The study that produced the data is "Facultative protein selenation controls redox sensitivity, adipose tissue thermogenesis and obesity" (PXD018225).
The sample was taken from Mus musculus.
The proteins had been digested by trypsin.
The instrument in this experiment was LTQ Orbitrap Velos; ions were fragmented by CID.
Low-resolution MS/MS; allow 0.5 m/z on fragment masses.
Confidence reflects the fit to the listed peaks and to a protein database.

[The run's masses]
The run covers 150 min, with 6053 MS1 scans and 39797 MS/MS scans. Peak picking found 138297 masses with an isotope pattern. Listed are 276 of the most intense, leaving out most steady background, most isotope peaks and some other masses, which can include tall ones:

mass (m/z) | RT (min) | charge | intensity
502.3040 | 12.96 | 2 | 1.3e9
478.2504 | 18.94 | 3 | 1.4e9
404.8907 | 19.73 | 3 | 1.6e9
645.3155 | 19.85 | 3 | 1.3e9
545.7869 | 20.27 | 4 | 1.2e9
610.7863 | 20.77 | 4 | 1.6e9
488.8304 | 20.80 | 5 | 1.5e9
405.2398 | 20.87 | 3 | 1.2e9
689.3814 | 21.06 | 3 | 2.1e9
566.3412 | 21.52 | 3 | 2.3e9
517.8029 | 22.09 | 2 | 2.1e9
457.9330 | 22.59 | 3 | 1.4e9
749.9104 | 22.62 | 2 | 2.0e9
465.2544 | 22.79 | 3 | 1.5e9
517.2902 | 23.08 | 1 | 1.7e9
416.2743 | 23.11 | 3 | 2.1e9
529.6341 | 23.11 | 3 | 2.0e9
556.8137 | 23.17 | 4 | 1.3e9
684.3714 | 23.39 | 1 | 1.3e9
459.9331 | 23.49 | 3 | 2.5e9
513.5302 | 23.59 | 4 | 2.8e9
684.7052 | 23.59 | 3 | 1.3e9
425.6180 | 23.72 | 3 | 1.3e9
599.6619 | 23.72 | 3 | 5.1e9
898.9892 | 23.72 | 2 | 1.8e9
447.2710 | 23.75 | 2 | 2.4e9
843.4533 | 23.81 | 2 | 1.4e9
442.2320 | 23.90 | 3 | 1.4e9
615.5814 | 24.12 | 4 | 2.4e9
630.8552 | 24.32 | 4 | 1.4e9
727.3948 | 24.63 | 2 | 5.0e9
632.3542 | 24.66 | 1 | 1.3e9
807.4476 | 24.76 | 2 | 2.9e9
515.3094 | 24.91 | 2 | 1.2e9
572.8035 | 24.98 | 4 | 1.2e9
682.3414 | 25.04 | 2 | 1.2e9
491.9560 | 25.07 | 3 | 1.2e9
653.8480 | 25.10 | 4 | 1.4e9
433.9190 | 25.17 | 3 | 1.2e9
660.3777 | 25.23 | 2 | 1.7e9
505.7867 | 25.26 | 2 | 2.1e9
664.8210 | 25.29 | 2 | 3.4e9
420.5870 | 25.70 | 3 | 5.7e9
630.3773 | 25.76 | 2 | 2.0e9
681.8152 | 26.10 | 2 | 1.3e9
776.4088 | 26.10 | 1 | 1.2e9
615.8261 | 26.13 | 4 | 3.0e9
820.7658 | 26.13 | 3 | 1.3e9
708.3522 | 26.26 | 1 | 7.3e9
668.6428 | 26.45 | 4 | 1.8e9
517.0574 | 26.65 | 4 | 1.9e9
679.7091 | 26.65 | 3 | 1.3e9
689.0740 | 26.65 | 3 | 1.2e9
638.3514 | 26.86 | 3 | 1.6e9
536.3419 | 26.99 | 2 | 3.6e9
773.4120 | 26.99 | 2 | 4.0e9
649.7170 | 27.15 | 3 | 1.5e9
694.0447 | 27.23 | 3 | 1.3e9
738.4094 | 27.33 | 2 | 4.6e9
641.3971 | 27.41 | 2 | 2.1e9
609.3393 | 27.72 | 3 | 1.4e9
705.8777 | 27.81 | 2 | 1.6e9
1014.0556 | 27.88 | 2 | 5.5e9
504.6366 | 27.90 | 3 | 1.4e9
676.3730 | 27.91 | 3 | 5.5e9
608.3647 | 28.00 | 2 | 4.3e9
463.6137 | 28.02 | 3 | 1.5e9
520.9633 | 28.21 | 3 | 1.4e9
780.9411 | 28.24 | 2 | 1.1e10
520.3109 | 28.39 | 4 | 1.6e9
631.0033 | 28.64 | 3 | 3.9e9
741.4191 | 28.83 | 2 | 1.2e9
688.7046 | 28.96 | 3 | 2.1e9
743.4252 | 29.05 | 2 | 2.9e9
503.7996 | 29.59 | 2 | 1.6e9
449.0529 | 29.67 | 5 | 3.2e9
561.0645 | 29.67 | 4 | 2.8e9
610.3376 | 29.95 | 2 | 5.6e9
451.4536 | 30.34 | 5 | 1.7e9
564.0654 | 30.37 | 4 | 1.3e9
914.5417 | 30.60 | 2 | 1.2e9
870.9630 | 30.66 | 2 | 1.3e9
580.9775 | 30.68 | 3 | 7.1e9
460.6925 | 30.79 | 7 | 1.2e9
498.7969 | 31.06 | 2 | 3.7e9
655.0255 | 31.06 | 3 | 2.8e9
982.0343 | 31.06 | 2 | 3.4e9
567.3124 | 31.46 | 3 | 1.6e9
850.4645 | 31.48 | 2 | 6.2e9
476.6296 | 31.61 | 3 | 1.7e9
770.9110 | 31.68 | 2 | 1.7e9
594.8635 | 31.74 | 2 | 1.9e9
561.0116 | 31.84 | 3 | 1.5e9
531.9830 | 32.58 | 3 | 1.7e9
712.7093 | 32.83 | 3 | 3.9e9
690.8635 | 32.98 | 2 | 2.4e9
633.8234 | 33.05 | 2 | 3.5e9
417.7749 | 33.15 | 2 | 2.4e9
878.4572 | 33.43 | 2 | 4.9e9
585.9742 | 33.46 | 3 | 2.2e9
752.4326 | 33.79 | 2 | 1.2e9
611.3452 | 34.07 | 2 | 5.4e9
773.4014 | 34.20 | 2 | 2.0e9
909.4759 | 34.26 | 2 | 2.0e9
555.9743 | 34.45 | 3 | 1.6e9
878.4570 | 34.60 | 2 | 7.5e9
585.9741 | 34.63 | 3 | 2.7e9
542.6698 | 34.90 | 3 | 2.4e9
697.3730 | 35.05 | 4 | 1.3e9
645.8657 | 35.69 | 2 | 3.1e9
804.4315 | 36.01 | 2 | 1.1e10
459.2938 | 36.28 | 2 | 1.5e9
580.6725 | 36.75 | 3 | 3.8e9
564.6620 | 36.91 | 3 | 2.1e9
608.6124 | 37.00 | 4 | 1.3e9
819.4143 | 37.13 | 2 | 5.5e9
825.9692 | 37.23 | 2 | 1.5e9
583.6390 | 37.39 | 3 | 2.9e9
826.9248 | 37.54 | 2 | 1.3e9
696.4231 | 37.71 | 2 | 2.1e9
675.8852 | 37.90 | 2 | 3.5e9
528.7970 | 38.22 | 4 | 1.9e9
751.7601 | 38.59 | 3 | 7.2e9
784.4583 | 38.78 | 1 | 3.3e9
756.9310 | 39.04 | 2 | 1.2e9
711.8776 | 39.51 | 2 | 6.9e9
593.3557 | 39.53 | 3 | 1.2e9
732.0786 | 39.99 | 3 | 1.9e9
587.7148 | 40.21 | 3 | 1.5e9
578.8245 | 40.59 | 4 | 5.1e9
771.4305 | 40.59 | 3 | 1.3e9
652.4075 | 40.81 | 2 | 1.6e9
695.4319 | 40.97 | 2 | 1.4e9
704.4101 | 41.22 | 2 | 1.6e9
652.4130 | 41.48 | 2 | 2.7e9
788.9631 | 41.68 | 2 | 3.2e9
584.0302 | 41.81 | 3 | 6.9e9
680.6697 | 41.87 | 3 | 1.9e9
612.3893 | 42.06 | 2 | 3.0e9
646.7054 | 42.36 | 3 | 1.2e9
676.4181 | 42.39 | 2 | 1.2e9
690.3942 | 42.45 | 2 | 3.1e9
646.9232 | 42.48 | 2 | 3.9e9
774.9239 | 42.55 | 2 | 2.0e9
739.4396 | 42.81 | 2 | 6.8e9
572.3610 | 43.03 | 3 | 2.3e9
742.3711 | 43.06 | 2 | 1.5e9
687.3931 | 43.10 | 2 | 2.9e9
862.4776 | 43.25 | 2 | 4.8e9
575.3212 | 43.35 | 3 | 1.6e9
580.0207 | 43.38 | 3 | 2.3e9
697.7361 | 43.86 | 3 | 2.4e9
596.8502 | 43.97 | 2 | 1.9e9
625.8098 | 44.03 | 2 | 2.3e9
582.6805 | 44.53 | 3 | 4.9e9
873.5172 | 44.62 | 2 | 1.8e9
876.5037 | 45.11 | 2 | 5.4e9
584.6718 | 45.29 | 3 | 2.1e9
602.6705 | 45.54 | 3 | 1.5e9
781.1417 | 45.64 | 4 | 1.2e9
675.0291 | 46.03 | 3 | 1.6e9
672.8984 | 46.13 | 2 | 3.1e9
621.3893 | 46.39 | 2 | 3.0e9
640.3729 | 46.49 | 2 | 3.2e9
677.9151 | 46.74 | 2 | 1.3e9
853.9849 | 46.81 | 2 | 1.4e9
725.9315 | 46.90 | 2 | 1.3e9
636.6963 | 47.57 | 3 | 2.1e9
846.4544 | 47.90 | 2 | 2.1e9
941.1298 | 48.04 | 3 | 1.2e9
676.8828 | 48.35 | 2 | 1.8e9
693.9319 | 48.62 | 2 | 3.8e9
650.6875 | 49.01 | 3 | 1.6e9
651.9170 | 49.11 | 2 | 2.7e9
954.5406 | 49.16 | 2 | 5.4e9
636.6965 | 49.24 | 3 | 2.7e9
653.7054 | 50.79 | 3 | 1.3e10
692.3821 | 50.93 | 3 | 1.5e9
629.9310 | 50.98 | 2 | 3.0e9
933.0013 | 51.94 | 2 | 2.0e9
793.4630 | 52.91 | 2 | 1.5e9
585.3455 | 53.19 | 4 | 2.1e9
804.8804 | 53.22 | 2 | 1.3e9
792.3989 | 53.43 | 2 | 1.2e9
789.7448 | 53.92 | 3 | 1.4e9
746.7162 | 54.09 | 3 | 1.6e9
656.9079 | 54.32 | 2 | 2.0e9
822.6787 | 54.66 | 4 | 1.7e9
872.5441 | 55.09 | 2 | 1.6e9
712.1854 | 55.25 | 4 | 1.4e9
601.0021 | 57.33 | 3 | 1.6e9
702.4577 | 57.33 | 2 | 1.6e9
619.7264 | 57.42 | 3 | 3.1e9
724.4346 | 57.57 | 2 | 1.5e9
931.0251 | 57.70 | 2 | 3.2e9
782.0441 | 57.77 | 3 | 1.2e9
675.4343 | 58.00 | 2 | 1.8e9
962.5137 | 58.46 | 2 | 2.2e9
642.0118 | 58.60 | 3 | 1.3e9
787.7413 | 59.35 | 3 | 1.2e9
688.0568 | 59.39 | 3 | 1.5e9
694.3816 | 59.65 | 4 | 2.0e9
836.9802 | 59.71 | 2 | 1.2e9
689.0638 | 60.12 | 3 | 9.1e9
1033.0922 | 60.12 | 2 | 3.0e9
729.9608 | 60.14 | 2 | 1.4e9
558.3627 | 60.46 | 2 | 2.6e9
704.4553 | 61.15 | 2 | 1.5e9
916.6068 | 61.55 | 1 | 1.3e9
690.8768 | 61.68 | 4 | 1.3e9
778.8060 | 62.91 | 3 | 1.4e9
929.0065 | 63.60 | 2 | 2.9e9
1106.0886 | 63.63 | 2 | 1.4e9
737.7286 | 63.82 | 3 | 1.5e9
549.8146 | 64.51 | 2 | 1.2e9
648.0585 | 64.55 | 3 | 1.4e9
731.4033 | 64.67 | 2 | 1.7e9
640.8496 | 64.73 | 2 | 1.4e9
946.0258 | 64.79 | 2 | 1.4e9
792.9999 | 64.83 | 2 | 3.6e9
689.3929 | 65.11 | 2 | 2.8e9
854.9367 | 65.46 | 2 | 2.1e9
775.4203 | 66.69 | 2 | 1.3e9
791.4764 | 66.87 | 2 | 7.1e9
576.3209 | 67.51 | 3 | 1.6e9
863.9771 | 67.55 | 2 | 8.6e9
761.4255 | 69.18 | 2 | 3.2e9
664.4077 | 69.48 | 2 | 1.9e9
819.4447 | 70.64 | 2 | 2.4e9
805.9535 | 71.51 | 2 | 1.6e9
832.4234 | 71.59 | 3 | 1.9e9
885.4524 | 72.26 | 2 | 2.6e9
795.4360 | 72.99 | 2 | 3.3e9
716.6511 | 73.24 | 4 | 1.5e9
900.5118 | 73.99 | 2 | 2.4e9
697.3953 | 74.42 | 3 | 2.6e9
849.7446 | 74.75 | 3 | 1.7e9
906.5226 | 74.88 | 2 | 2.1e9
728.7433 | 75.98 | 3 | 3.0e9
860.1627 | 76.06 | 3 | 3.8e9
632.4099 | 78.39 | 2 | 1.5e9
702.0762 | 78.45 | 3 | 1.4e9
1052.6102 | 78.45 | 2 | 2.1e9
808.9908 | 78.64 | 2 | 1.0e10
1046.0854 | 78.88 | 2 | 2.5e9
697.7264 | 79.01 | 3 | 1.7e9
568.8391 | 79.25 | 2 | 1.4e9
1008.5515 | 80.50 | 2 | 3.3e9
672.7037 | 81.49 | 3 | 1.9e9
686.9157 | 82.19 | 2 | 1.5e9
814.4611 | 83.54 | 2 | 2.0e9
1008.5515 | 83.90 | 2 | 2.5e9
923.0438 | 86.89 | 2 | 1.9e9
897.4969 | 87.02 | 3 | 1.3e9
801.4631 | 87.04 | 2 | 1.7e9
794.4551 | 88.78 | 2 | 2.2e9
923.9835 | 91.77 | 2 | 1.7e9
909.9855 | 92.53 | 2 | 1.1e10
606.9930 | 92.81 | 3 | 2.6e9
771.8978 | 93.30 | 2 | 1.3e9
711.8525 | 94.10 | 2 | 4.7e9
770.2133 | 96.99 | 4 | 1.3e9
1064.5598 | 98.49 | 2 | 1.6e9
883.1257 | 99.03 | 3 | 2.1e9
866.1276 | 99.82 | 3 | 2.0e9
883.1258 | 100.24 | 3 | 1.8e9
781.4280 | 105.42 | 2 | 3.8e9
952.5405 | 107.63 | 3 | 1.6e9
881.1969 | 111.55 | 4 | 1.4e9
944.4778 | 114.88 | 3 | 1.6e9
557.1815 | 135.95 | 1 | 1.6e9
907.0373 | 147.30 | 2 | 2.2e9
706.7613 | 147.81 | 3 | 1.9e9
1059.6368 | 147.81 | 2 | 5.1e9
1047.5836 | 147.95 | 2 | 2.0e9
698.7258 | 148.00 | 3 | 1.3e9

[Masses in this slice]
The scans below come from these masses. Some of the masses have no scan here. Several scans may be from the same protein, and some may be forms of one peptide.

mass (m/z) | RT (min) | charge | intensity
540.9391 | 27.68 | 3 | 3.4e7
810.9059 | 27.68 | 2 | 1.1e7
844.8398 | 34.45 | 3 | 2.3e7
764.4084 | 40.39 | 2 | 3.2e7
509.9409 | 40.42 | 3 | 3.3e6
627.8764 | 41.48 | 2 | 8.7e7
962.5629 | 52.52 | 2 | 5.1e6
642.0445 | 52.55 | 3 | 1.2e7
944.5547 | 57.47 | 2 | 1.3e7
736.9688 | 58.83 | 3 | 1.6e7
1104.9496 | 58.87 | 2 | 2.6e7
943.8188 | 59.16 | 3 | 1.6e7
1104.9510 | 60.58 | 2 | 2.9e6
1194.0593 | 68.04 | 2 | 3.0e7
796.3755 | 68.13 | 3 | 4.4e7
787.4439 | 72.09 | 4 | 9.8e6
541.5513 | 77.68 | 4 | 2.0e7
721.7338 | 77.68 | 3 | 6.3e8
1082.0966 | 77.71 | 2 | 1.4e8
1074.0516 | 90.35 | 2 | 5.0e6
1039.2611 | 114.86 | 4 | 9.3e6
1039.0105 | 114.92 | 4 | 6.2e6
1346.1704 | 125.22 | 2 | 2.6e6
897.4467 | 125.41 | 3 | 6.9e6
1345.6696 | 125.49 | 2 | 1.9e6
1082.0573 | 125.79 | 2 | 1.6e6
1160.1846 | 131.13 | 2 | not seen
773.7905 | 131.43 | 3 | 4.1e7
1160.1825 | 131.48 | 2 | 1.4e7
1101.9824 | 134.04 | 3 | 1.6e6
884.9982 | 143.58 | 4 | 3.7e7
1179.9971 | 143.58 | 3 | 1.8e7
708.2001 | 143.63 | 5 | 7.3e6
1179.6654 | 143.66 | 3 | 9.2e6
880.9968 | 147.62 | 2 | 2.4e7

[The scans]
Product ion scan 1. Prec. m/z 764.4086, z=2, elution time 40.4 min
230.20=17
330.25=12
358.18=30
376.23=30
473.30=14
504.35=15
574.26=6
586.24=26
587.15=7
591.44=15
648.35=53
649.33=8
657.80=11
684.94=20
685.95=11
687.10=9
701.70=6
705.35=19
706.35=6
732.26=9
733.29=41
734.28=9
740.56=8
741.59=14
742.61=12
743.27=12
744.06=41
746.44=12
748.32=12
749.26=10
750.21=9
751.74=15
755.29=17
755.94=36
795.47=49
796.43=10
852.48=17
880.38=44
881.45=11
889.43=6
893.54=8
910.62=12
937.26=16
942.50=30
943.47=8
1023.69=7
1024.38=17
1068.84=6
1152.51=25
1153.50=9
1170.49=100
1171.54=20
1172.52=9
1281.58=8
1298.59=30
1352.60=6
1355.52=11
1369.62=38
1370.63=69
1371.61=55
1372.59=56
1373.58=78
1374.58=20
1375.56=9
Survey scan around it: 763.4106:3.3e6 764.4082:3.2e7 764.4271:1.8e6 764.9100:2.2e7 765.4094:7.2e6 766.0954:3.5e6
Best candidate: (tmt)-QC(nem)FFGSQK(tmt) (confidence 99%)
Source protein: Fibronectin type III domain-containing protein 3B (Fndc3b, Q6NWW9)
Fragment annotation: 1170.49 is y7; 648.35 is y4; 795.47 is y5; 880.38 is b4; 733.29 is b3; 942.50 is y6; 358.18 is b1; 376.23 is y1; 586.24 is b2; 1152.51 is b7; 1171.54 is y7 isotope; 705.35 is a3; 1024.38 is b6; 755.29 is precursor-H2O++; 937.26 is b5; 504.35 is y2; 591.44 is y3; 330.25 is a1; 881.45 is b4 isotope; 796.43 is y5 isotope; 734.28 is b3 isotope; 649.33 is y4 isotope; 943.47 is y6 isotope; 587.15 is b2 isotope; 574.26 is y3-NH3

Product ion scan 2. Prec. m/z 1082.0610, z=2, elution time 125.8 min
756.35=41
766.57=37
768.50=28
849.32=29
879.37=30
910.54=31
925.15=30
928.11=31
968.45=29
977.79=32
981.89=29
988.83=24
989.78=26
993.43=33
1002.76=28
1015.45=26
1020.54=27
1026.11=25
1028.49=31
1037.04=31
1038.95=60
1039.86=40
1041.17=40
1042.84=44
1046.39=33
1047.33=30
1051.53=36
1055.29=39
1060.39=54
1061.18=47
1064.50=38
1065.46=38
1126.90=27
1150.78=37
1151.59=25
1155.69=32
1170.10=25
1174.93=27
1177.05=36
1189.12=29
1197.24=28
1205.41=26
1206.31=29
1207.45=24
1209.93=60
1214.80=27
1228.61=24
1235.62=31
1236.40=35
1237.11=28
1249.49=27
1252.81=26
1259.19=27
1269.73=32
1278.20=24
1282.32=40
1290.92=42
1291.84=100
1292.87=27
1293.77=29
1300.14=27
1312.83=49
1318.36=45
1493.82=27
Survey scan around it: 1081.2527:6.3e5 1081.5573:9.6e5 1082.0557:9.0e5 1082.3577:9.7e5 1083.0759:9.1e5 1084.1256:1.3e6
Best candidate: unassigned

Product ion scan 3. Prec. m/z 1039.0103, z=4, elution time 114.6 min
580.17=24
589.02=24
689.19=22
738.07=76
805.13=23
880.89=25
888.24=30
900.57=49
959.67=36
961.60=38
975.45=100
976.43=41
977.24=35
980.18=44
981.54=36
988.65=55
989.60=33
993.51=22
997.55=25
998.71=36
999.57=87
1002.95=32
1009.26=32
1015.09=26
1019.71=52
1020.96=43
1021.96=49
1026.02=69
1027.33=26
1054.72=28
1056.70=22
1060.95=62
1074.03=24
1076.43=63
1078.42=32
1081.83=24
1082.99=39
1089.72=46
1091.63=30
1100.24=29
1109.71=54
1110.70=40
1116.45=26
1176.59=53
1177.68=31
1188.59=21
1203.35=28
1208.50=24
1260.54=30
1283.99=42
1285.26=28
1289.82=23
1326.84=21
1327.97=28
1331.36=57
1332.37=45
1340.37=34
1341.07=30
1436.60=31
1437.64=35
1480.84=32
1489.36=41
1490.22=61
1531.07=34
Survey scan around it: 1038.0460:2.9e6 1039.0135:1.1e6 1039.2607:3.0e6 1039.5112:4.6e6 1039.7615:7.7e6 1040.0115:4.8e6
Best candidate: (tmt)-QTQFGGLNTPYPGGLNTPYPGGMTPGLMTPGTGELDMR (confidence 60%)
Source protein: Pre-mRNA-processing factor 6 (Prpf6, Q91YR7), if the peptide is right
Fragment annotation: 975.45 is y9; 1076.43 is y10; 1331.36 is b24-H2O++; 1109.71 is b19-H2O++; 1176.59 is b9; 1089.72 is y21++; 976.43 is y9 isotope; 1489.36 is y29++; 961.60 is b7; 959.67 is y19++; 1340.37 is b24++; 1177.68 is b9 isotope; 1436.60 is b11; 589.02 is b9++; 1289.82 is b23++

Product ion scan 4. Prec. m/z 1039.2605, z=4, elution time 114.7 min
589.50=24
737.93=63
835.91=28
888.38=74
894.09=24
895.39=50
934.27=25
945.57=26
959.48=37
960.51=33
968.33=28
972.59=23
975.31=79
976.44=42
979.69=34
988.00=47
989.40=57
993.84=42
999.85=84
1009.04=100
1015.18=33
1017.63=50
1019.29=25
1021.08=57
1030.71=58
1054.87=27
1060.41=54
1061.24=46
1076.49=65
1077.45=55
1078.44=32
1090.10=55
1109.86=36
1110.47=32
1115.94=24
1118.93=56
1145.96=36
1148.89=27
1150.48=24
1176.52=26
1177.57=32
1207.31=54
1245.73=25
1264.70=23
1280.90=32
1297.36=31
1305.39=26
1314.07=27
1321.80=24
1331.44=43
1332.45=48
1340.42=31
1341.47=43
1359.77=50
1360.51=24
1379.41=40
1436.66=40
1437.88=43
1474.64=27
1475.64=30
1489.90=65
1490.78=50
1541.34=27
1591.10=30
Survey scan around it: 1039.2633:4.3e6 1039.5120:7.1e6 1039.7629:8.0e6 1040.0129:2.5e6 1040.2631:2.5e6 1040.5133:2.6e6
Best candidate: (tmt)-QTQFGGLNTPYPGGLNTPYPGGMTPGLMTPGTGELDMR as its M+1 isotope (confidence 45%) or (tmt)-Q(deam)TQFGGLNTPYPGGLNTPYPGGMTPGLMTPGTGELDMR (confidence 10%)
Source protein: Pre-mRNA-processing factor 6 (Prpf6, Q91YR7), if the peptide is right
Fragment annotation for the leading candidate: 975.31 is y9; 1076.49 is y10; 737.93 is y14++; 1118.93 is b19++; 1077.45 is y10 isotope; 1207.31 is y11; 976.44 is y9 isotope; 1436.66 is b11; 959.48 is y19++; 1340.42 is b24++; 1475.64 is y14 isotope; 1474.64 is y14; 1176.52 is b9; 1360.51 is y13-NH3

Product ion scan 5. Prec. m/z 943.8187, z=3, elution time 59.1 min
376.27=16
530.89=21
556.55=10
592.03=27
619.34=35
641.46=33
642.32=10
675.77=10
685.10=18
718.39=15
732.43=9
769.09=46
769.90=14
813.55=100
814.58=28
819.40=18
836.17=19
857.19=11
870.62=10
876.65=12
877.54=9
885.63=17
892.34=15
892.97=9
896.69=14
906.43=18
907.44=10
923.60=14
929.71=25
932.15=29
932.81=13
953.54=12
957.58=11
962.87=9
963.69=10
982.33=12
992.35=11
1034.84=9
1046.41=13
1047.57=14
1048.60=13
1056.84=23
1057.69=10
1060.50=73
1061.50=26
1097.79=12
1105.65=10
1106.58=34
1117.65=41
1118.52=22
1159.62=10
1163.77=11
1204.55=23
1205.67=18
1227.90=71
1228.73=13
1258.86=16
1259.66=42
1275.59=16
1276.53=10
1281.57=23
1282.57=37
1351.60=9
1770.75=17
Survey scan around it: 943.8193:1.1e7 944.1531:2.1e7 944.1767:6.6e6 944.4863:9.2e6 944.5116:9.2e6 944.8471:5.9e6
Best candidate: (tmt)-DSPPQEVEAVSWASGPGSSENLK(tmt) (confidence 99%)
Source protein: Ankyrin repeat domain-containing protein SOWAHC (Sowahc, Q8C0J6)
Fragment annotation: 813.55 is b13++; 1060.50 is y8; 1227.90 is b22++; 769.09 is b12-H2O++; 1117.65 is y9; 641.46 is b10++; 1061.50 is y8 isotope; 1281.57 is b10; 1204.55 is y10; 1118.52 is y9 isotope; 530.89 is y8++; 819.40 is y5; 685.10 is b11++; 1205.67 is y10 isotope; 906.43 is y6; 885.63 is b15++; 1275.59 is y11; 376.27 is y1; 953.54 is b17-H2O++; 982.33 is b7; 857.19 is b14++; 1276.53 is y11 isotope; 907.44 is y6 isotope; 675.77 is b11-H2O++; 962.87 is b17++; 732.43 is y4; 1351.60 is b11-NH3

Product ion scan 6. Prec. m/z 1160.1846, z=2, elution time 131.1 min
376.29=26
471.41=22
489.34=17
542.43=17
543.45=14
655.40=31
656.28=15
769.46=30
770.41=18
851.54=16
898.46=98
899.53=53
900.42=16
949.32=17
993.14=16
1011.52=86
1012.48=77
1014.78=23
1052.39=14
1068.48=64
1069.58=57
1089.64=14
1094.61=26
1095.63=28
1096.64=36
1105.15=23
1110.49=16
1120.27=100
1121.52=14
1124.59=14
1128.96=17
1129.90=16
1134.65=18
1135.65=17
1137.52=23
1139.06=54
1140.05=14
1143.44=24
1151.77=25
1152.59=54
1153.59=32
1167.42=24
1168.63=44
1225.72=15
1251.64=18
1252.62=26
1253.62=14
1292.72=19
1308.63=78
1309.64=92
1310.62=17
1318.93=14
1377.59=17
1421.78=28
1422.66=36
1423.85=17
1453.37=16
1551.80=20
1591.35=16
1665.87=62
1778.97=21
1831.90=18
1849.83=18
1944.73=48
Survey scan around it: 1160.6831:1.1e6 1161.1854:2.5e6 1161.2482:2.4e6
Best candidate: (tmt)-IQAINEIGVGPFSQFIK(tmt) (confidence 99%)
Source protein: Fibronectin type III domain-containing protein 3B (Fndc3b, Q6NWW9)
Fragment annotation: 898.46 is b6; 1011.52 is b7; 1308.63 is y10; 1068.48 is b8; 1665.87 is b14-H2O; 1152.59 is y8; 899.53 is b6 isotope; 1153.59 is y8 isotope; 655.40 is b4; 769.46 is b5; 1095.63 is y7; 1421.78 is y11; 376.29 is y1; 471.41 is b2; 1831.90 is y15-NH3; 770.41 is b5 isotope; 1251.64 is y9; 1134.65 is y8-H2O; 542.43 is b3; 489.34 is y2; 851.54 is y5; 656.28 is b4 isotope

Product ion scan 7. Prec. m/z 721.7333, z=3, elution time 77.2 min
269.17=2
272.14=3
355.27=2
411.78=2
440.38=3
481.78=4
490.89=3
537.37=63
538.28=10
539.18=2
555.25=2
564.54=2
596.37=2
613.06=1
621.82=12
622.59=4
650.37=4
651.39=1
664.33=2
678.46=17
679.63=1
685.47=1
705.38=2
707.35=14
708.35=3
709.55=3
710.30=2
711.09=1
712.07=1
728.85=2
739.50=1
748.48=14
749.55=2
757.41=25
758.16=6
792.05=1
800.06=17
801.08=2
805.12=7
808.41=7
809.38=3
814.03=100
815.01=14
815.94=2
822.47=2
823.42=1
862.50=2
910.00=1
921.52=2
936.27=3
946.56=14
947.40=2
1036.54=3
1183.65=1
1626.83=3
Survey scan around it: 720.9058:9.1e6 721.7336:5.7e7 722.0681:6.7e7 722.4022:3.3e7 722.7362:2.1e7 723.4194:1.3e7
Best candidate: (tmt)-DNHLLGTFDLTGIPPAPR (confidence 99%)
Source protein: Endoplasmic reticulum chaperone BiP (Hspa5, P20029)
Fragment annotation: 814.03 is b13++; 537.37 is y5; 757.41 is b12++; 678.46 is b10++; 748.48 is b12-H2O++; 946.56 is b16++; 707.35 is y7; 621.82 is b9++; 538.28 is y5 isotope; 808.41 is y8; 805.12 is b13-H2O++; 650.37 is y6; 1036.54 is y10; 1626.83 is b13; 809.38 is y8 isotope; 709.55 is b4; 708.35 is y7 isotope; 272.14 is y2; 490.89 is b7++; 411.78 is b5++; 728.85 is b11++; 269.17 is y5++; 822.47 is b5; 596.37 is b3; 921.52 is y9; 1183.65 is y11; 823.42 is b5 isotope; 651.39 is y6 isotope

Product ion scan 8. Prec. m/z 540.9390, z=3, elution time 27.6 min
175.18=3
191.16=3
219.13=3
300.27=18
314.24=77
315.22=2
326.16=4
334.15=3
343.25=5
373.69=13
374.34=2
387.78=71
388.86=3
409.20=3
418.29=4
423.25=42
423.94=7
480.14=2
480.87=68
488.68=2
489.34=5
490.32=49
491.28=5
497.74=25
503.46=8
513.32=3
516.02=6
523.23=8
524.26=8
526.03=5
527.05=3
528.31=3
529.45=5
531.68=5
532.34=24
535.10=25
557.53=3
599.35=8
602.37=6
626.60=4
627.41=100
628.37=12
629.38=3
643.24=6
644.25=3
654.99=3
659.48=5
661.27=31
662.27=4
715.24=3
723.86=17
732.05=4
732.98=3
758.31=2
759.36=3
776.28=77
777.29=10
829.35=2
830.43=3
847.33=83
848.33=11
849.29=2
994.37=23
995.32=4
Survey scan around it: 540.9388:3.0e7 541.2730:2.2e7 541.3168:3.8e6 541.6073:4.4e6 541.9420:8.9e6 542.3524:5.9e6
Best candidate: (tmt)-LFHFADENNER (confidence 99%)
Source protein: Translocating chain-associated membrane protein 2 (Tram2, Q924Z5)
Fragment annotation: 627.41 is b3; 847.33 is y7; 776.28 is y6; 314.24 is b3++; 387.78 is b4++; 480.87 is b6++; 490.32 is b2; 423.25 is b5++; 661.27 is y5; 497.74 is y8++; 535.10 is precursor-H2O+++; 532.34 is y4; 994.37 is y8; 723.86 is b10++; 628.37 is b3 isotope; 848.33 is y7 isotope; 777.29 is y6 isotope; 599.35 is a3; 602.37 is b8++; 643.24 is y5-H2O; 491.28 is b2 isotope; 343.25 is b1; 659.48 is b9++; 995.32 is y8 isotope; 662.27 is y5 isotope; 418.29 is y3; 175.18 is y1; 758.31 is y6-H2O; 829.35 is y7-H2O

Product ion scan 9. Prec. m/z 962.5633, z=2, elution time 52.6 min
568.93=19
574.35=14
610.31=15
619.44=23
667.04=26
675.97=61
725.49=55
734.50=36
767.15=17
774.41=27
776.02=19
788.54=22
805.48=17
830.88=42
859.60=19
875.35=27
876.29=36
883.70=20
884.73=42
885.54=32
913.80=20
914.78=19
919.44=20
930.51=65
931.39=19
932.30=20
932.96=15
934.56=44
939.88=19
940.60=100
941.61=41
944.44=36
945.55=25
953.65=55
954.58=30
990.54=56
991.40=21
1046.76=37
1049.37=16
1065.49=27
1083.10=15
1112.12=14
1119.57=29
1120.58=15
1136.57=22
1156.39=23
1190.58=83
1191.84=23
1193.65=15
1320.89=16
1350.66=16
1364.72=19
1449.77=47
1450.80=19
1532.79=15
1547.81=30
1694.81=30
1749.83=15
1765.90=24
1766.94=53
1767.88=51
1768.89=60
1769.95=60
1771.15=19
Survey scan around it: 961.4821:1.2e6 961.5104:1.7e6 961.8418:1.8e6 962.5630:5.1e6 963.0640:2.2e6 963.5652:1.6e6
Best candidate: (tmt)-FK(tmt)AEMATLVTQAR (confidence 99%)
Source protein: Uncharacterized aarF domain-containing protein kinase 2 (Adck2, Q6NSR3)
Fragment annotation: 1190.58 is y11; 675.97 is b8++; 990.54 is y9; 725.49 is b9++; 953.65 is precursor-H2O++; 1449.77 is b9; 934.56 is b4; 734.50 is b2; 1547.81 is y12; 1119.57 is y10; 1065.49 is b5; 774.41 is y12++; 619.44 is b7++; 788.54 is b3-NH3 or y7; 1136.57 is b6; 991.40 is y9 isotope; 1450.80 is b9 isotope; 859.60 is y8; 776.02 is b10++; 568.93 is b6++; 805.48 is b3; 1350.66 is b8; 1532.79 is b10-H2O; 1749.83 is b12; 1120.58 is y10 isotope; 574.35 is y5

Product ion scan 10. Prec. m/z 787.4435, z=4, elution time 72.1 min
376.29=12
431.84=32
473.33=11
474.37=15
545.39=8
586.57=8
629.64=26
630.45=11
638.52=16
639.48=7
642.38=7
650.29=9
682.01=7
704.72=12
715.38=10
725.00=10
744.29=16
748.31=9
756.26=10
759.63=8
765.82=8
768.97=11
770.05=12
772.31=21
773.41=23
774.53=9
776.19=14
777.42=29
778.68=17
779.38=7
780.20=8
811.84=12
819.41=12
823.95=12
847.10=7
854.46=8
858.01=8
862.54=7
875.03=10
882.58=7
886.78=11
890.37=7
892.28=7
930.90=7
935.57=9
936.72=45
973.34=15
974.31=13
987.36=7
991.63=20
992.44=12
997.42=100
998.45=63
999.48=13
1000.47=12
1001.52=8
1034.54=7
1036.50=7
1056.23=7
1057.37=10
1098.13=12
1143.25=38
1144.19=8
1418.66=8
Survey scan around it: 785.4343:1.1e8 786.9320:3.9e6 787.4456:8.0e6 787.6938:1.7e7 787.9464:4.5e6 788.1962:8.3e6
Best candidate: (tmt)-NELESYAYSLK(tmt)N(deam)QIGDK(tmt)EK(tmt) (confidence 90%) or (tmt)-NELESYAYSLK(tmt)NQ(deam)IGDK(tmt)EK(tmt) (confidence 5%)
Source protein: Endoplasmic reticulum chaperone BiP (Hspa5, P20029)
Fragment annotation for the leading candidate: 936.72 is b12++; 1143.25 is b16++; 431.84 is y3++; 991.63 is b13-H2O++; 638.52 is y7++; 811.84 is y15+++; 704.72 is y12+++; 376.29 is y1; 473.33 is b2; 1057.37 is b14++; 715.38 is b4; 935.57 is y18+++; 650.29 is y11+++; 586.57 is b3; 892.28 is y17+++; 862.54 is y3; 1056.23 is y12++; 930.90 is y10++; 1034.54 is y5; 1036.50 is b7

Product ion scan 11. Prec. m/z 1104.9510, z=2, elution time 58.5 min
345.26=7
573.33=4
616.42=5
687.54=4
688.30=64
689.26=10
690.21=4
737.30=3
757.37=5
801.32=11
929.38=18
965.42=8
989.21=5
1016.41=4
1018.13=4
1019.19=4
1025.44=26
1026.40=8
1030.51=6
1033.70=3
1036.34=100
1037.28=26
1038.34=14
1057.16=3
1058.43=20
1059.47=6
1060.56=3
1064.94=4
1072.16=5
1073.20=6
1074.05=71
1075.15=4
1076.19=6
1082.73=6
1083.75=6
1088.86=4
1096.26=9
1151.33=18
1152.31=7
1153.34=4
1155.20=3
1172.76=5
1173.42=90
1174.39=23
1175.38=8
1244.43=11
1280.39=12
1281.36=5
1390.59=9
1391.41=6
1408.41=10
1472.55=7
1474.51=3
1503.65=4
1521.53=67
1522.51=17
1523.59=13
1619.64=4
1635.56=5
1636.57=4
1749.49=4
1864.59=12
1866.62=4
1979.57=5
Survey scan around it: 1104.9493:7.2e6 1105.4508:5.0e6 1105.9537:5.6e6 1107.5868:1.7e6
Best candidate: (tmt)-DC(nem)DLQEDAC(nem)YNC(nem)GR (confidence 99%)
Source protein: Isoform 2 of CCHC-type zinc finger nucleic acid binding protein (Cnbp, P53996-2) (or a close relative)
Fragment annotation: 1036.34 is y7; 1173.42 is b7; 1521.53 is y11; 688.30 is b3; 1037.28 is y7 isotope; 1174.39 is b7 isotope; 1058.43 is b6; 929.38 is b5; 1151.33 is y8; 1522.51 is y11 isotope; 1864.59 is y13; 1280.39 is y9; 1244.43 is b8; 801.32 is b4; 1408.41 is y10; 689.26 is b3 isotope; 965.42 is y6; 1152.31 is y8 isotope; 1472.55 is b9; 345.26 is b1; 1030.51 is a6; 1059.47 is b6 isotope; 1281.36 is y9 isotope; 1635.56 is b10; 1619.64 is y12-NH3; 573.33 is b2; 1749.49 is b11; 1503.65 is y11-H2O; 737.30 is y5

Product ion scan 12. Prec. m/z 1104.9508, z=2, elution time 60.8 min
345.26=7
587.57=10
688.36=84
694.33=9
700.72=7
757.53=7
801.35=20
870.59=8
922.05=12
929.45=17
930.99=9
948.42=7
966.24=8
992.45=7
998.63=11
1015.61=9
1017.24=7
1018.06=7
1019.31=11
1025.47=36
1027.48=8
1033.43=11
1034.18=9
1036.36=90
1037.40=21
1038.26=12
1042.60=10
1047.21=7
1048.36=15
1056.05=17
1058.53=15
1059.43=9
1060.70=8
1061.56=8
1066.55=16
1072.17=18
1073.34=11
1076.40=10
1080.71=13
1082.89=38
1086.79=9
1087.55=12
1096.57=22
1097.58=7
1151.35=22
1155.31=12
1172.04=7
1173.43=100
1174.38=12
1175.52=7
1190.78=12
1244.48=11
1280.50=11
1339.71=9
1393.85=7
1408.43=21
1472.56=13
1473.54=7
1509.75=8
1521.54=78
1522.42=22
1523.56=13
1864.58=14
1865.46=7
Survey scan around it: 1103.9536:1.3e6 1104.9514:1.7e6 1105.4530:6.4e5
Same precursor as scan 11, but 2 min later. Shared peaks include that scan's b8, b9, y7, y8, y9, y10, y11 and y13.
Best candidate: (tmt)-DC(nem)DLQEDAC(nem)YNC(nem)GR (confidence 99%)
Source protein: Isoform 2 of CCHC-type zinc finger nucleic acid binding protein (Cnbp, P53996-2) (or a close relative)
Fragment annotation: 1173.43 is b7; 1036.36 is y7; 688.36 is b3; 1521.54 is y11; 1151.35 is y8; 1522.42 is y11 isotope; 1037.40 is y7 isotope; 1408.43 is y10; 801.35 is b4; 929.45 is b5; 1058.53 is b6; 1864.58 is y13; 1472.56 is b9; 1174.38 is b7 isotope; 1244.48 is b8; 1280.50 is y9; 1019.31 is y7-NH3; 1059.43 is b6 isotope; 1473.54 is b9 isotope; 345.26 is b1; 1865.46 is y13 isotope; 948.42 is y6-NH3

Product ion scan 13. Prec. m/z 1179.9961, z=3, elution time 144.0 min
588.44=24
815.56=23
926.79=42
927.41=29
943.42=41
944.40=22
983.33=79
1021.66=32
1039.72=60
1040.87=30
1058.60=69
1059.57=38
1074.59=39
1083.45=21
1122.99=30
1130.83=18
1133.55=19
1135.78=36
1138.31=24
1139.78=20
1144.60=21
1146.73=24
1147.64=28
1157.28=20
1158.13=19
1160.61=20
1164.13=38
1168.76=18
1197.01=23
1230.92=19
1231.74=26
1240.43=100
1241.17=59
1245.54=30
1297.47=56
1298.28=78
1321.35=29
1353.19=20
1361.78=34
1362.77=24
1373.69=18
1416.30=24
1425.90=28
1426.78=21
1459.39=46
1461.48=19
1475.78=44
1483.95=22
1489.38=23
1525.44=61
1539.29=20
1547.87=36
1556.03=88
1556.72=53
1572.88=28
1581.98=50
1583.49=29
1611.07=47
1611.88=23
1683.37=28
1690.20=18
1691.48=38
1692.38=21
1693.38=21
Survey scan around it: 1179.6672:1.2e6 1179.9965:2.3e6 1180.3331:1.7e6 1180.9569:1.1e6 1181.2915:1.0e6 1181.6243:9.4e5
Best candidate: (tmt)-SPASIEELRPLEAASAILSQADN(deam)EQVVLK(tmt) (confidence 70%) or (tmt)-SPASIEELRPLEAASAILSQ(deam)ADNEQVVLK(tmt) (confidence 10%)
Source protein: Guanine nucleotide-binding protein-like 3 (Gnl3, Q8CI11), if the peptide is right
Fragment annotation for the leading candidate: 1240.43 is b22++; 983.33 is b17++; 1298.28 is y22++; 1058.60 is y18++; 1525.44 is b27++; 1039.72 is b18++; 1581.98 is b28++; 1611.07 is y28++; 1475.78 is b26++; 926.79 is b16++; 943.42 is b7; 1164.13 is y20++; 1245.54 is y9; 1572.88 is b28-H2O++; 1138.31 is b20-H2O++; 588.44 is y3; 815.56 is y5; 1483.95 is y25++; 1083.45 is b19++; 1353.19 is b24-H2O++; 1373.69 is y10

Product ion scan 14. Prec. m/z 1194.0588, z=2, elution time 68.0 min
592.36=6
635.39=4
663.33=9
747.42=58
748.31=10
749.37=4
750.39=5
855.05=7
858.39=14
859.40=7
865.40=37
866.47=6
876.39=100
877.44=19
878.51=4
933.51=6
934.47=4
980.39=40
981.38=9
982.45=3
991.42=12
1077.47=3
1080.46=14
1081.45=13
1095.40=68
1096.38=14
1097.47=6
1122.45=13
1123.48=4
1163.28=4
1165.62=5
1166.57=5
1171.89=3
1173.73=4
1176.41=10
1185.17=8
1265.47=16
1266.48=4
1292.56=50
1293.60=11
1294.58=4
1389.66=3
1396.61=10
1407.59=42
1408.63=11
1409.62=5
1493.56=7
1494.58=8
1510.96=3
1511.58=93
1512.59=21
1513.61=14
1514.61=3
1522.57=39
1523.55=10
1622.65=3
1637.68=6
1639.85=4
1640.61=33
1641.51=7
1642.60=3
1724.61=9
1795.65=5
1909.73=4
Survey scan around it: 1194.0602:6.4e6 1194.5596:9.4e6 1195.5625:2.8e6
Best candidate: (tmt)-FTNASDDDVAMDEPSLQFR (confidence 99%)
Source protein: FERM domain-containing protein 8 (Frmd8, Q3UFK8)
Fragment annotation: 876.39 is y7; 1511.58 is b12; 1095.40 is b8; 747.42 is y6; 1292.56 is y11; 1407.59 is y12; 980.39 is b7; 1522.57 is y13; 865.40 is b6; 1640.61 is b13; 1512.59 is b12 isotope; 877.44 is y7 isotope; 1265.47 is b10; 1096.38 is b8 isotope; 858.39 is y7-H2O; 1122.45 is y9; 991.42 is y8; 1408.63 is y12 isotope; 1293.60 is y11 isotope; 748.31 is y6 isotope; 1396.61 is b11; 1523.55 is y13 isotope; 1176.41 is b9-H2O or y10-NH3; 1724.61 is y15; 981.38 is b7 isotope; 663.33 is b4; 1494.58 is b12-NH3; 1185.17 is precursor-H2O++; 1493.56 is b12-H2O; 1641.51 is b13 isotope; 866.47 is b6 isotope; 592.36 is b3; 1637.68 is y14; 1795.65 is y16; 750.39 is b5; 1909.73 is y17; 1123.48 is y9 isotope; 635.39 is a4; 1266.48 is b10 isotope; 1077.47 is b8-H2O; 1389.66 is y12-H2O; 1622.65 is b13-H2O

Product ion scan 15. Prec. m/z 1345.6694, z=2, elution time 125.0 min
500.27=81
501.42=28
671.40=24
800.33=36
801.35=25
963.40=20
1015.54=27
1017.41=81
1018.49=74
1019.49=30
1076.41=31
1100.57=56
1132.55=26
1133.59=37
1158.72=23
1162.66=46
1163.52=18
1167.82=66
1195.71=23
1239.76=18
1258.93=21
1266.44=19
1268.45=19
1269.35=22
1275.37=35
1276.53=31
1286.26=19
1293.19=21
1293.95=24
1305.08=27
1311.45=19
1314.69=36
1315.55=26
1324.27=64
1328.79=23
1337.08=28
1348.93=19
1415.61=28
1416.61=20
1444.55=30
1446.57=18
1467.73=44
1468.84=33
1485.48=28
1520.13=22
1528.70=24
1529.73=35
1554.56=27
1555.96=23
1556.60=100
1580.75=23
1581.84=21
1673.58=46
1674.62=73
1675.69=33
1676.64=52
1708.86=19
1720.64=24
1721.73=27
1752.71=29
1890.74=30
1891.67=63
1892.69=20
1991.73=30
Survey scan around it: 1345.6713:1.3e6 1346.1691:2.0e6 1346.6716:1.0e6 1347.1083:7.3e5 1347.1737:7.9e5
Best candidate: (tmt)-VTQLEGNSC(nem)EIFWETVPPMR (confidence 90%)
Source protein: Fibronectin type III domain-containing protein 3B (Fndc3b, Q6NWW9)
Fragment annotation: 500.27 is y4; 1162.66 is y9; 800.33 is b5; 1275.37 is y10; 1276.53 is y10 isotope; 1890.74 is y15; 1415.61 is b10; 501.42 is y4 isotope; 1015.54 is y8; 671.40 is b4; 1528.70 is b11; 1269.35 is b9-NH3; 1416.61 is b10 isotope; 1268.45 is b9-H2O; 1163.52 is y9 isotope

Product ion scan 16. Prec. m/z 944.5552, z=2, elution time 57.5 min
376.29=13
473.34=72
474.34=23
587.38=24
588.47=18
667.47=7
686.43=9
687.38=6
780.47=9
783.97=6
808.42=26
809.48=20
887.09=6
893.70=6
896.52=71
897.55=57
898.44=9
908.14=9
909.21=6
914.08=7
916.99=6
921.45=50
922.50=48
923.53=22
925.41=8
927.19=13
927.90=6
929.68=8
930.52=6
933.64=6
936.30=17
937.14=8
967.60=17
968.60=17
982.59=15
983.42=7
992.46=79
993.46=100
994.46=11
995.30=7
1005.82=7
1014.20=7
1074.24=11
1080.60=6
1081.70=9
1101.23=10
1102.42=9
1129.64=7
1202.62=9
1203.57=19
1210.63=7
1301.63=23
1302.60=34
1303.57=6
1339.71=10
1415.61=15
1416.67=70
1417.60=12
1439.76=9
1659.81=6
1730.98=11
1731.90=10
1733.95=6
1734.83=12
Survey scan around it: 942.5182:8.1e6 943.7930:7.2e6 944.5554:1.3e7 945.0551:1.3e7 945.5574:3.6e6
Best candidate: (tmt)-GYTQELAPLVNPK(tmt) (confidence 99%)
Source protein: Oncostatin-M-specific receptor subunit beta (Osmr, O70458)
Fragment annotation: 992.46 is b7; 473.34 is y2; 896.52 is y6; 921.45 is b6; 808.42 is b5; 587.38 is y3; 1301.63 is b10; 474.34 is y2 isotope; 967.60 is y7; 936.30 is precursor-NH3++; 1415.61 is b11; 376.29 is y1; 1202.62 is b9; 686.43 is y4; 780.47 is a5; 1080.60 is y8

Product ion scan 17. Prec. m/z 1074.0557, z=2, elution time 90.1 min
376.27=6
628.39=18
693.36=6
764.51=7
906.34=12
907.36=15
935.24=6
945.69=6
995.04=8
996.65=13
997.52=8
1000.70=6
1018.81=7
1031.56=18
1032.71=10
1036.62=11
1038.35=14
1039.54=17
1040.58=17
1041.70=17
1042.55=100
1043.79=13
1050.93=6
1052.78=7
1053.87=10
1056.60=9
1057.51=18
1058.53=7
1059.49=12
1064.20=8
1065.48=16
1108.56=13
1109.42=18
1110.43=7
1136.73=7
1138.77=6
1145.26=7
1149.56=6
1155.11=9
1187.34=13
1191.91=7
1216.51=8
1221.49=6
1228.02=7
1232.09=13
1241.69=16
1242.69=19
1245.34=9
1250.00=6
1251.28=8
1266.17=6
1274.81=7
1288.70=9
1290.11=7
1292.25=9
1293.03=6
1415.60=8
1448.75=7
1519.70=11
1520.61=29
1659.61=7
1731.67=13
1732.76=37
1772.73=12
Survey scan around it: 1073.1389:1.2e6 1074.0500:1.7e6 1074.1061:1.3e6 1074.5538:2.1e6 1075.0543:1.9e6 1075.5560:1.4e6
Best candidate: (tmt)-WPDYDSDFQAGFIK(tmt) (confidence 90%)
Source protein: Oncostatin-M-specific receptor subunit beta (Osmr, O70458)
Fragment annotation: 628.39 is b3; 1039.54 is y7; 1241.69 is y9; 1108.56 is b7; 1731.67 is y13; 906.34 is b5; 1519.70 is y11; 764.51 is y5; 1136.73 is y8-H2O; 693.36 is y4; 376.27 is y1

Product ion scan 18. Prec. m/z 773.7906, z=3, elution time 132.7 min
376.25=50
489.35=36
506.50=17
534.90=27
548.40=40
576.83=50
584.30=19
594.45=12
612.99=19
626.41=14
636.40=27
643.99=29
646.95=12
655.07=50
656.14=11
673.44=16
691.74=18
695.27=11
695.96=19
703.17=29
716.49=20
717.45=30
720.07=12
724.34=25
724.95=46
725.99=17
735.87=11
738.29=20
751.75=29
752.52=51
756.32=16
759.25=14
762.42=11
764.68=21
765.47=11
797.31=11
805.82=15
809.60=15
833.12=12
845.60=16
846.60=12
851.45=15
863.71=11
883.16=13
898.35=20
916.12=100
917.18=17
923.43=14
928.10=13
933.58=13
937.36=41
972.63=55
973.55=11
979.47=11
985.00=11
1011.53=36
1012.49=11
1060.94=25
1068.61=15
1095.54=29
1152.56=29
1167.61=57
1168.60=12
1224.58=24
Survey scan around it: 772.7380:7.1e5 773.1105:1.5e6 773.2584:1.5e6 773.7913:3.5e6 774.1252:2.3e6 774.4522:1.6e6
Same neutral mass as scan 6, in a different charge state, but 2 min later. Shared peaks include that scan's b6, b7, b8, y1, y2, y5, y7 and y8.
Best candidate: (tmt)-IQAINEIGVGPFSQFIK(tmt) (confidence 99%)
Source protein: Fibronectin type III domain-containing protein 3B (Fndc3b, Q6NWW9)
Fragment annotation: 916.12 is b15++; 1167.61 is b9; 972.63 is b16++; 655.07 is y10++; 576.83 is y8++; 376.25 is y1; 548.40 is y7++; 1011.53 is b7; 489.35 is y2; 1095.54 is y7; 1152.56 is y8; 534.90 is b8++; 636.40 is y3; 1224.58 is b10; 898.35 is b6; 584.30 is b9++; 612.99 is b10++; 1068.61 is b8; 851.45 is y5; 626.41 is y9++; 1168.60 is b9 isotope; 833.12 is y13++; 1012.49 is b7 isotope

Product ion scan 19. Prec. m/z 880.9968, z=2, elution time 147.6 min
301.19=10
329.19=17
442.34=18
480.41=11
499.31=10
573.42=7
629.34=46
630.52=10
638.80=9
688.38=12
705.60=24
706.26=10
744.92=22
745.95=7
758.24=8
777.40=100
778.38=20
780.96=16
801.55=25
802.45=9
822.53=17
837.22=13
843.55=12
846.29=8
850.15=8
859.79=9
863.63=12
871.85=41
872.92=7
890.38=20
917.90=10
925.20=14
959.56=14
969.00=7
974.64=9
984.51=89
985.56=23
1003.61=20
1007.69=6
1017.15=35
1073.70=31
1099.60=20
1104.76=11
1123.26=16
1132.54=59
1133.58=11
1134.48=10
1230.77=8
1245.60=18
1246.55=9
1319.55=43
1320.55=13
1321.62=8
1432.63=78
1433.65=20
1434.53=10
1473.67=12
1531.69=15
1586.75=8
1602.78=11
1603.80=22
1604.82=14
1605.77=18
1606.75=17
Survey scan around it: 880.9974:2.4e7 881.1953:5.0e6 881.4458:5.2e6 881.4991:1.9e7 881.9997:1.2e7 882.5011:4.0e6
Best candidate: (tmt)-VLGYDLLELC(nem)LR (confidence 99%)
Source protein: Malonyl-CoA-acyl carrier protein transacylase, mitochondrial (Mcat, Q8R3F5)
Fragment annotation: 777.40 is b5; 984.51 is y7; 1432.63 is y11; 1132.54 is b8; 629.34 is y4; 1319.55 is y10; 871.85 is precursor-H2O++; 1433.65 is y11 isotope; 1099.60 is y8; 1003.61 is b7; 778.38 is b5 isotope; 890.38 is b6; 442.34 is b2; 1245.60 is b9; 329.19 is b1; 1320.55 is y10 isotope; 1473.67 is b10; 1133.58 is b8 isotope; 630.52 is y4 isotope; 301.19 is a1; 499.31 is b3; 1246.55 is b9 isotope; 1586.75 is b11; 758.24 is y5

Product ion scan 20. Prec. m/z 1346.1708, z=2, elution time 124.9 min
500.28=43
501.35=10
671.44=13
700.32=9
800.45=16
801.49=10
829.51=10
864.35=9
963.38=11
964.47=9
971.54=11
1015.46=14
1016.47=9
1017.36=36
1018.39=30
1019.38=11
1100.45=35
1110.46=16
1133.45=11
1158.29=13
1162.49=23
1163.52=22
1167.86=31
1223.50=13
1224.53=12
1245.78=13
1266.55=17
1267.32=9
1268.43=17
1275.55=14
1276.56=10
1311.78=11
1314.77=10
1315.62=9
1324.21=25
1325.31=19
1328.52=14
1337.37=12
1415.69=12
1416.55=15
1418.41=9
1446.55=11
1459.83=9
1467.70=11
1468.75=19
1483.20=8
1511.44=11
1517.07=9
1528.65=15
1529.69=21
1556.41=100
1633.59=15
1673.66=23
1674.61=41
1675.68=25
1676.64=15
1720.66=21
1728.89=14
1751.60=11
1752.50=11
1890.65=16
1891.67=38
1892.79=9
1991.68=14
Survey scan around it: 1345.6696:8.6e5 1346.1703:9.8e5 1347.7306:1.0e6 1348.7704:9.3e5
Best candidate: (tmt)-VTQLEGNSC(nem)EIFWETVPPMR as its M+1 isotope (confidence 90%)
Source protein: Fibronectin type III domain-containing protein 3B (Fndc3b, Q6NWW9)
Fragment annotation: 500.28 is y4; 1162.49 is y9; 1163.52 is y9 isotope; 1268.43 is b9-H2O; 1890.65 is y15; 800.45 is b5; 1528.65 is b11; 1015.46 is y8; 1275.55 is y10; 671.44 is b4; 1415.69 is b10; 971.54 is b7; 829.51 is y7 or a6; 801.49 is b5 isotope; 501.35 is y4 isotope; 1276.56 is y10 isotope; 700.32 is y6; 1016.47 is y8 isotope

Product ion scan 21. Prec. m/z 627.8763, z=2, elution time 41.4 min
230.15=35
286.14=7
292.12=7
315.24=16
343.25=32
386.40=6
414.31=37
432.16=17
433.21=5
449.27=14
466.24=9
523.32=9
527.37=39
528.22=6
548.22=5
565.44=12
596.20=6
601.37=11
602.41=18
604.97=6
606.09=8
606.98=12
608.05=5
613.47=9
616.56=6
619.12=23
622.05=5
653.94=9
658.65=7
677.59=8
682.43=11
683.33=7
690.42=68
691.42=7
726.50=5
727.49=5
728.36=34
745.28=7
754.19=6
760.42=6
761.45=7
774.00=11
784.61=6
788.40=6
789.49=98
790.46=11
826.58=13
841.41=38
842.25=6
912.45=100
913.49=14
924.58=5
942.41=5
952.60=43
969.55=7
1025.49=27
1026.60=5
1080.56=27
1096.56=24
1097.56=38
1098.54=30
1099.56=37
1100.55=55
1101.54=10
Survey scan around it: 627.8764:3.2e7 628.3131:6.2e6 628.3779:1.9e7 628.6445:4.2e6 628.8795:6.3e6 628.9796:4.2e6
Best candidate: (tmt)-LALYVYQR (confidence 99%)
Source protein: Bcl-2 homologous antagonist/killer (Bak1, O08734)
Fragment annotation: 912.45 is y7; 789.49 is b5; 690.42 is b4; 952.60 is b6; 527.37 is b3; 841.41 is y6; 414.31 is b2; 728.36 is y5; 343.25 is b1; 1080.56 is b7; 619.12 is precursor-H2O++; 315.24 is a1; 913.49 is y7 isotope; 449.27 is y3-NH3; 565.44 is y4; 790.46 is b5 isotope; 466.24 is y3; 691.42 is b4 isotope; 761.45 is a5; 286.14 is y2-NH3; 528.22 is b3 isotope; 842.25 is y6 isotope; 386.40 is a2; 924.58 is a6; 548.22 is y4-NH3

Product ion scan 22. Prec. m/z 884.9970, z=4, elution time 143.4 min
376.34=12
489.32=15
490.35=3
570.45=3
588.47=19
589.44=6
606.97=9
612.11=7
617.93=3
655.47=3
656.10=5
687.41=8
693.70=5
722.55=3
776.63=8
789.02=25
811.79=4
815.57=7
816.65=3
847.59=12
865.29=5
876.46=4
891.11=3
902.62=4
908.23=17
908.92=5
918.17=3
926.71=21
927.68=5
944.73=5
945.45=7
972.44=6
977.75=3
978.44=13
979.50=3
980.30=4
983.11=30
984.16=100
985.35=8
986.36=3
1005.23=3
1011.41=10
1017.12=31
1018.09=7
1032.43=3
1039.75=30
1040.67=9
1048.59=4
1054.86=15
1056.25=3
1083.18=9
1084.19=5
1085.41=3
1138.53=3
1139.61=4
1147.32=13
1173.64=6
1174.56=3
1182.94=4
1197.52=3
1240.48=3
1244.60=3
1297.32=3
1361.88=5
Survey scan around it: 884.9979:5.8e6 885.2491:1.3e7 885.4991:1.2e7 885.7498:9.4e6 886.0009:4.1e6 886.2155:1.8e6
Best candidate: (tmt)-SPASIEELRPLEAASAILSQADNEQVVLK(tmt) (confidence 99%)
Source protein: Guanine nucleotide-binding protein-like 3 (Gnl3, Q8CI11)
Fragment annotation: 1039.75 is b18++; 983.11 is b17++; 926.71 is b16++; 588.47 is y3; 489.32 is y2; 1147.32 is b20++; 847.59 is b14++; 376.34 is y1; 1083.18 is b19++; 606.97 is b9++; 687.41 is y4; 815.57 is y5; 1173.64 is y8; 589.44 is y3 isotope; 944.73 is y6; 1361.88 is b24++; 490.35 is y2 isotope; 1297.32 is b23++; 891.11 is b15++; 570.45 is y3-H2O; 816.65 is y5 isotope; 655.47 is b10++; 1174.56 is y8 isotope

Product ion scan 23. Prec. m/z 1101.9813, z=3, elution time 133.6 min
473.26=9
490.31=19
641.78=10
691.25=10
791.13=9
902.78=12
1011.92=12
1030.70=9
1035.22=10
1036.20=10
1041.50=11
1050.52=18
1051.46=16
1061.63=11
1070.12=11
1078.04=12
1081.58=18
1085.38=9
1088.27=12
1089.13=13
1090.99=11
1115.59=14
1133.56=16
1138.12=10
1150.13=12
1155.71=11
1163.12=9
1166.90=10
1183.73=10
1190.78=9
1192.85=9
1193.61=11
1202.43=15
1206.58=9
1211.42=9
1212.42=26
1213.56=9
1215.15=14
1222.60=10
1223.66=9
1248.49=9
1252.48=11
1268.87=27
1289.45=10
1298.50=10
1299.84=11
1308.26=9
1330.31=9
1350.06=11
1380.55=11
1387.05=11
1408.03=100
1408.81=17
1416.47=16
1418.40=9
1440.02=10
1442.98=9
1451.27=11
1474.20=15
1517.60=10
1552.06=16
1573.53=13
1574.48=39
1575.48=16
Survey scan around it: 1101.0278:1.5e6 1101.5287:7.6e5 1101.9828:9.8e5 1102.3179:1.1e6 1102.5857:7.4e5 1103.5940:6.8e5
Best candidate: (tmt)-Q(deam)WK(tmt)PALVVLTEK(tmt)DLLIYDSMPR (confidence 40%)
Source protein: Beta-1-syntrophin (Sntb1, Q99L88), if the peptide is right
Fragment annotation: 1408.03 is b18++; 1268.87 is b16++; 1212.42 is b15++; 490.31 is y4; 1011.92 is y15++ or b20+++; 1451.27 is b19++; 1041.50 is b12++; 1155.71 is b14++ or a6; 1380.55 is y20++; 1222.60 is y10; 1183.73 is b6; 473.26 is y4-NH3; 1223.66 is y10 isotope

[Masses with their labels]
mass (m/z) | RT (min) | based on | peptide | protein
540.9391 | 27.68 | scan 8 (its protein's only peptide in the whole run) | (tmt)-LFHFADENNER | Tram2 (rests on one peptide)
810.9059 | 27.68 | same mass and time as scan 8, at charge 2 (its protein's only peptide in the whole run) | (tmt)-LFHFADENNER | Tram2 (rests on one peptide)
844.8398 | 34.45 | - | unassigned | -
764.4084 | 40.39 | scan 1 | (tmt)-QC(nem)FFGSQK(tmt) | Fndc3b
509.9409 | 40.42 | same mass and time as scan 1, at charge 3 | (tmt)-QC(nem)FFGSQK(tmt) | Fndc3b
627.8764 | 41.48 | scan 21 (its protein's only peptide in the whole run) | (tmt)-LALYVYQR | Bak1 (rests on one peptide)
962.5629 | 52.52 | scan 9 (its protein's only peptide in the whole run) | (tmt)-FK(tmt)AEMATLVTQAR | Adck2 (rests on one peptide)
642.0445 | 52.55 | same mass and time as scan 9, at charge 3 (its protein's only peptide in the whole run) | (tmt)-FK(tmt)AEMATLVTQAR | Adck2 (rests on one peptide)
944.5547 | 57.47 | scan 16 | (tmt)-GYTQELAPLVNPK(tmt) | Osmr
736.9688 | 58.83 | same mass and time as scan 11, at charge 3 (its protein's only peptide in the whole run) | (tmt)-DC(nem)DLQEDAC(nem)YNC(nem)GR | Cnbp (or a close relative) (rests on one peptide)
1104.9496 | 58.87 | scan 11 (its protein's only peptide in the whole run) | (tmt)-DC(nem)DLQEDAC(nem)YNC(nem)GR | Cnbp (or a close relative) (rests on one peptide)
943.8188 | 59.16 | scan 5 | (tmt)-DSPPQEVEAVSWASGPGSSENLK(tmt) | Sowahc
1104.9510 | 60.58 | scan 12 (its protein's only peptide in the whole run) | (tmt)-DC(nem)DLQEDAC(nem)YNC(nem)GR | Cnbp (or a close relative) (rests on one peptide)
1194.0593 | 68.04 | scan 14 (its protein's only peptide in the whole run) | (tmt)-FTNASDDDVAMDEPSLQFR | Frmd8 (rests on one peptide)
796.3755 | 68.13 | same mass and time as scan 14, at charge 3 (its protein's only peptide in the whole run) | (tmt)-FTNASDDDVAMDEPSLQFR | Frmd8 (rests on one peptide)
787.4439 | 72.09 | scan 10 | (tmt)-NELESYAYSLK(tmt)N(deam)QIGDK(tmt)EK(tmt) (site uncertain) | Hspa5
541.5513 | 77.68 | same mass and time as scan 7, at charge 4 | (tmt)-DNHLLGTFDLTGIPPAPR | Hspa5
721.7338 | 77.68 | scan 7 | (tmt)-DNHLLGTFDLTGIPPAPR | Hspa5
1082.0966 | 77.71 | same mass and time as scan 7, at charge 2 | (tmt)-DNHLLGTFDLTGIPPAPR | Hspa5
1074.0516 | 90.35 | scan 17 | (tmt)-WPDYDSDFQAGFIK(tmt) | Osmr
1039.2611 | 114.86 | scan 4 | (tmt)-QTQFGGLNTPYPGGLNTPYPGGMTPGLMTPGTGELDMR as its M+1 isotope (only a guess) | Prpf6, if the peptide is right
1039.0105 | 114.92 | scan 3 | (tmt)-QTQFGGLNTPYPGGLNTPYPGGMTPGLMTPGTGELDMR (uncertain) | Prpf6, if the peptide is right
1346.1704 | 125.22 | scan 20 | (tmt)-VTQLEGNSC(nem)EIFWETVPPMR as its M+1 isotope | Fndc3b
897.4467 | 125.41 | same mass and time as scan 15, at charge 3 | (tmt)-VTQLEGNSC(nem)EIFWETVPPMR | Fndc3b
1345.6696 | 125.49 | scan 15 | (tmt)-VTQLEGNSC(nem)EIFWETVPPMR | Fndc3b
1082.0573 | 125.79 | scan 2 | unassigned | -
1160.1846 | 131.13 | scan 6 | (tmt)-IQAINEIGVGPFSQFIK(tmt) | Fndc3b
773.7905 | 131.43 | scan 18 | (tmt)-IQAINEIGVGPFSQFIK(tmt) | Fndc3b
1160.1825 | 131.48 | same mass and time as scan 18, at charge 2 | (tmt)-IQAINEIGVGPFSQFIK(tmt) | Fndc3b
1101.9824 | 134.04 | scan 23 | (tmt)-Q(deam)WK(tmt)PALVVLTEK(tmt)DLLIYDSMPR (only a guess) | Sntb1, if the peptide is right
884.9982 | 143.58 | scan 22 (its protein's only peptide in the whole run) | (tmt)-SPASIEELRPLEAASAILSQADNEQVVLK(tmt) | Gnl3 (rests on one peptide)
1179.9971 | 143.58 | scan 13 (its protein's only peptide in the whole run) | (tmt)-SPASIEELRPLEAASAILSQADN(deam)EQVVLK(tmt) (uncertain) | Gnl3, if the peptide is right (rests on one peptide)
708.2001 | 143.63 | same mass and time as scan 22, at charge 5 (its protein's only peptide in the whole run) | (tmt)-SPASIEELRPLEAASAILSQADNEQVVLK(tmt) | Gnl3 (rests on one peptide)
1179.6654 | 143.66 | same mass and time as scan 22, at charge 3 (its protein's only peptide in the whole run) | (tmt)-SPASIEELRPLEAASAILSQADNEQVVLK(tmt) | Gnl3 (rests on one peptide)
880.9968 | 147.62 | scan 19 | (tmt)-VLGYDLLELC(nem)LR | Mcat

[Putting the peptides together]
- Scans 1, 6, 15, 18 and 20: 3 peptides of Fibronectin type III domain-containing protein 3B (Fndc3b, Q6NWW9). These scans cover residues 430-437, 938-954 and 1065-1084 of its 1207 residues.
- Scans 7 and 10: 2 peptides of Endoplasmic reticulum chaperone BiP (Hspa5, P20029). These scans cover residues 476-493 and 564-582 of its 655 residues.
- Scans 16 and 17: 2 peptides of Oncostatin-M-specific receptor subunit beta (Osmr, O70458). These scans cover residues 615-627 and 642-655 of its 971 residues.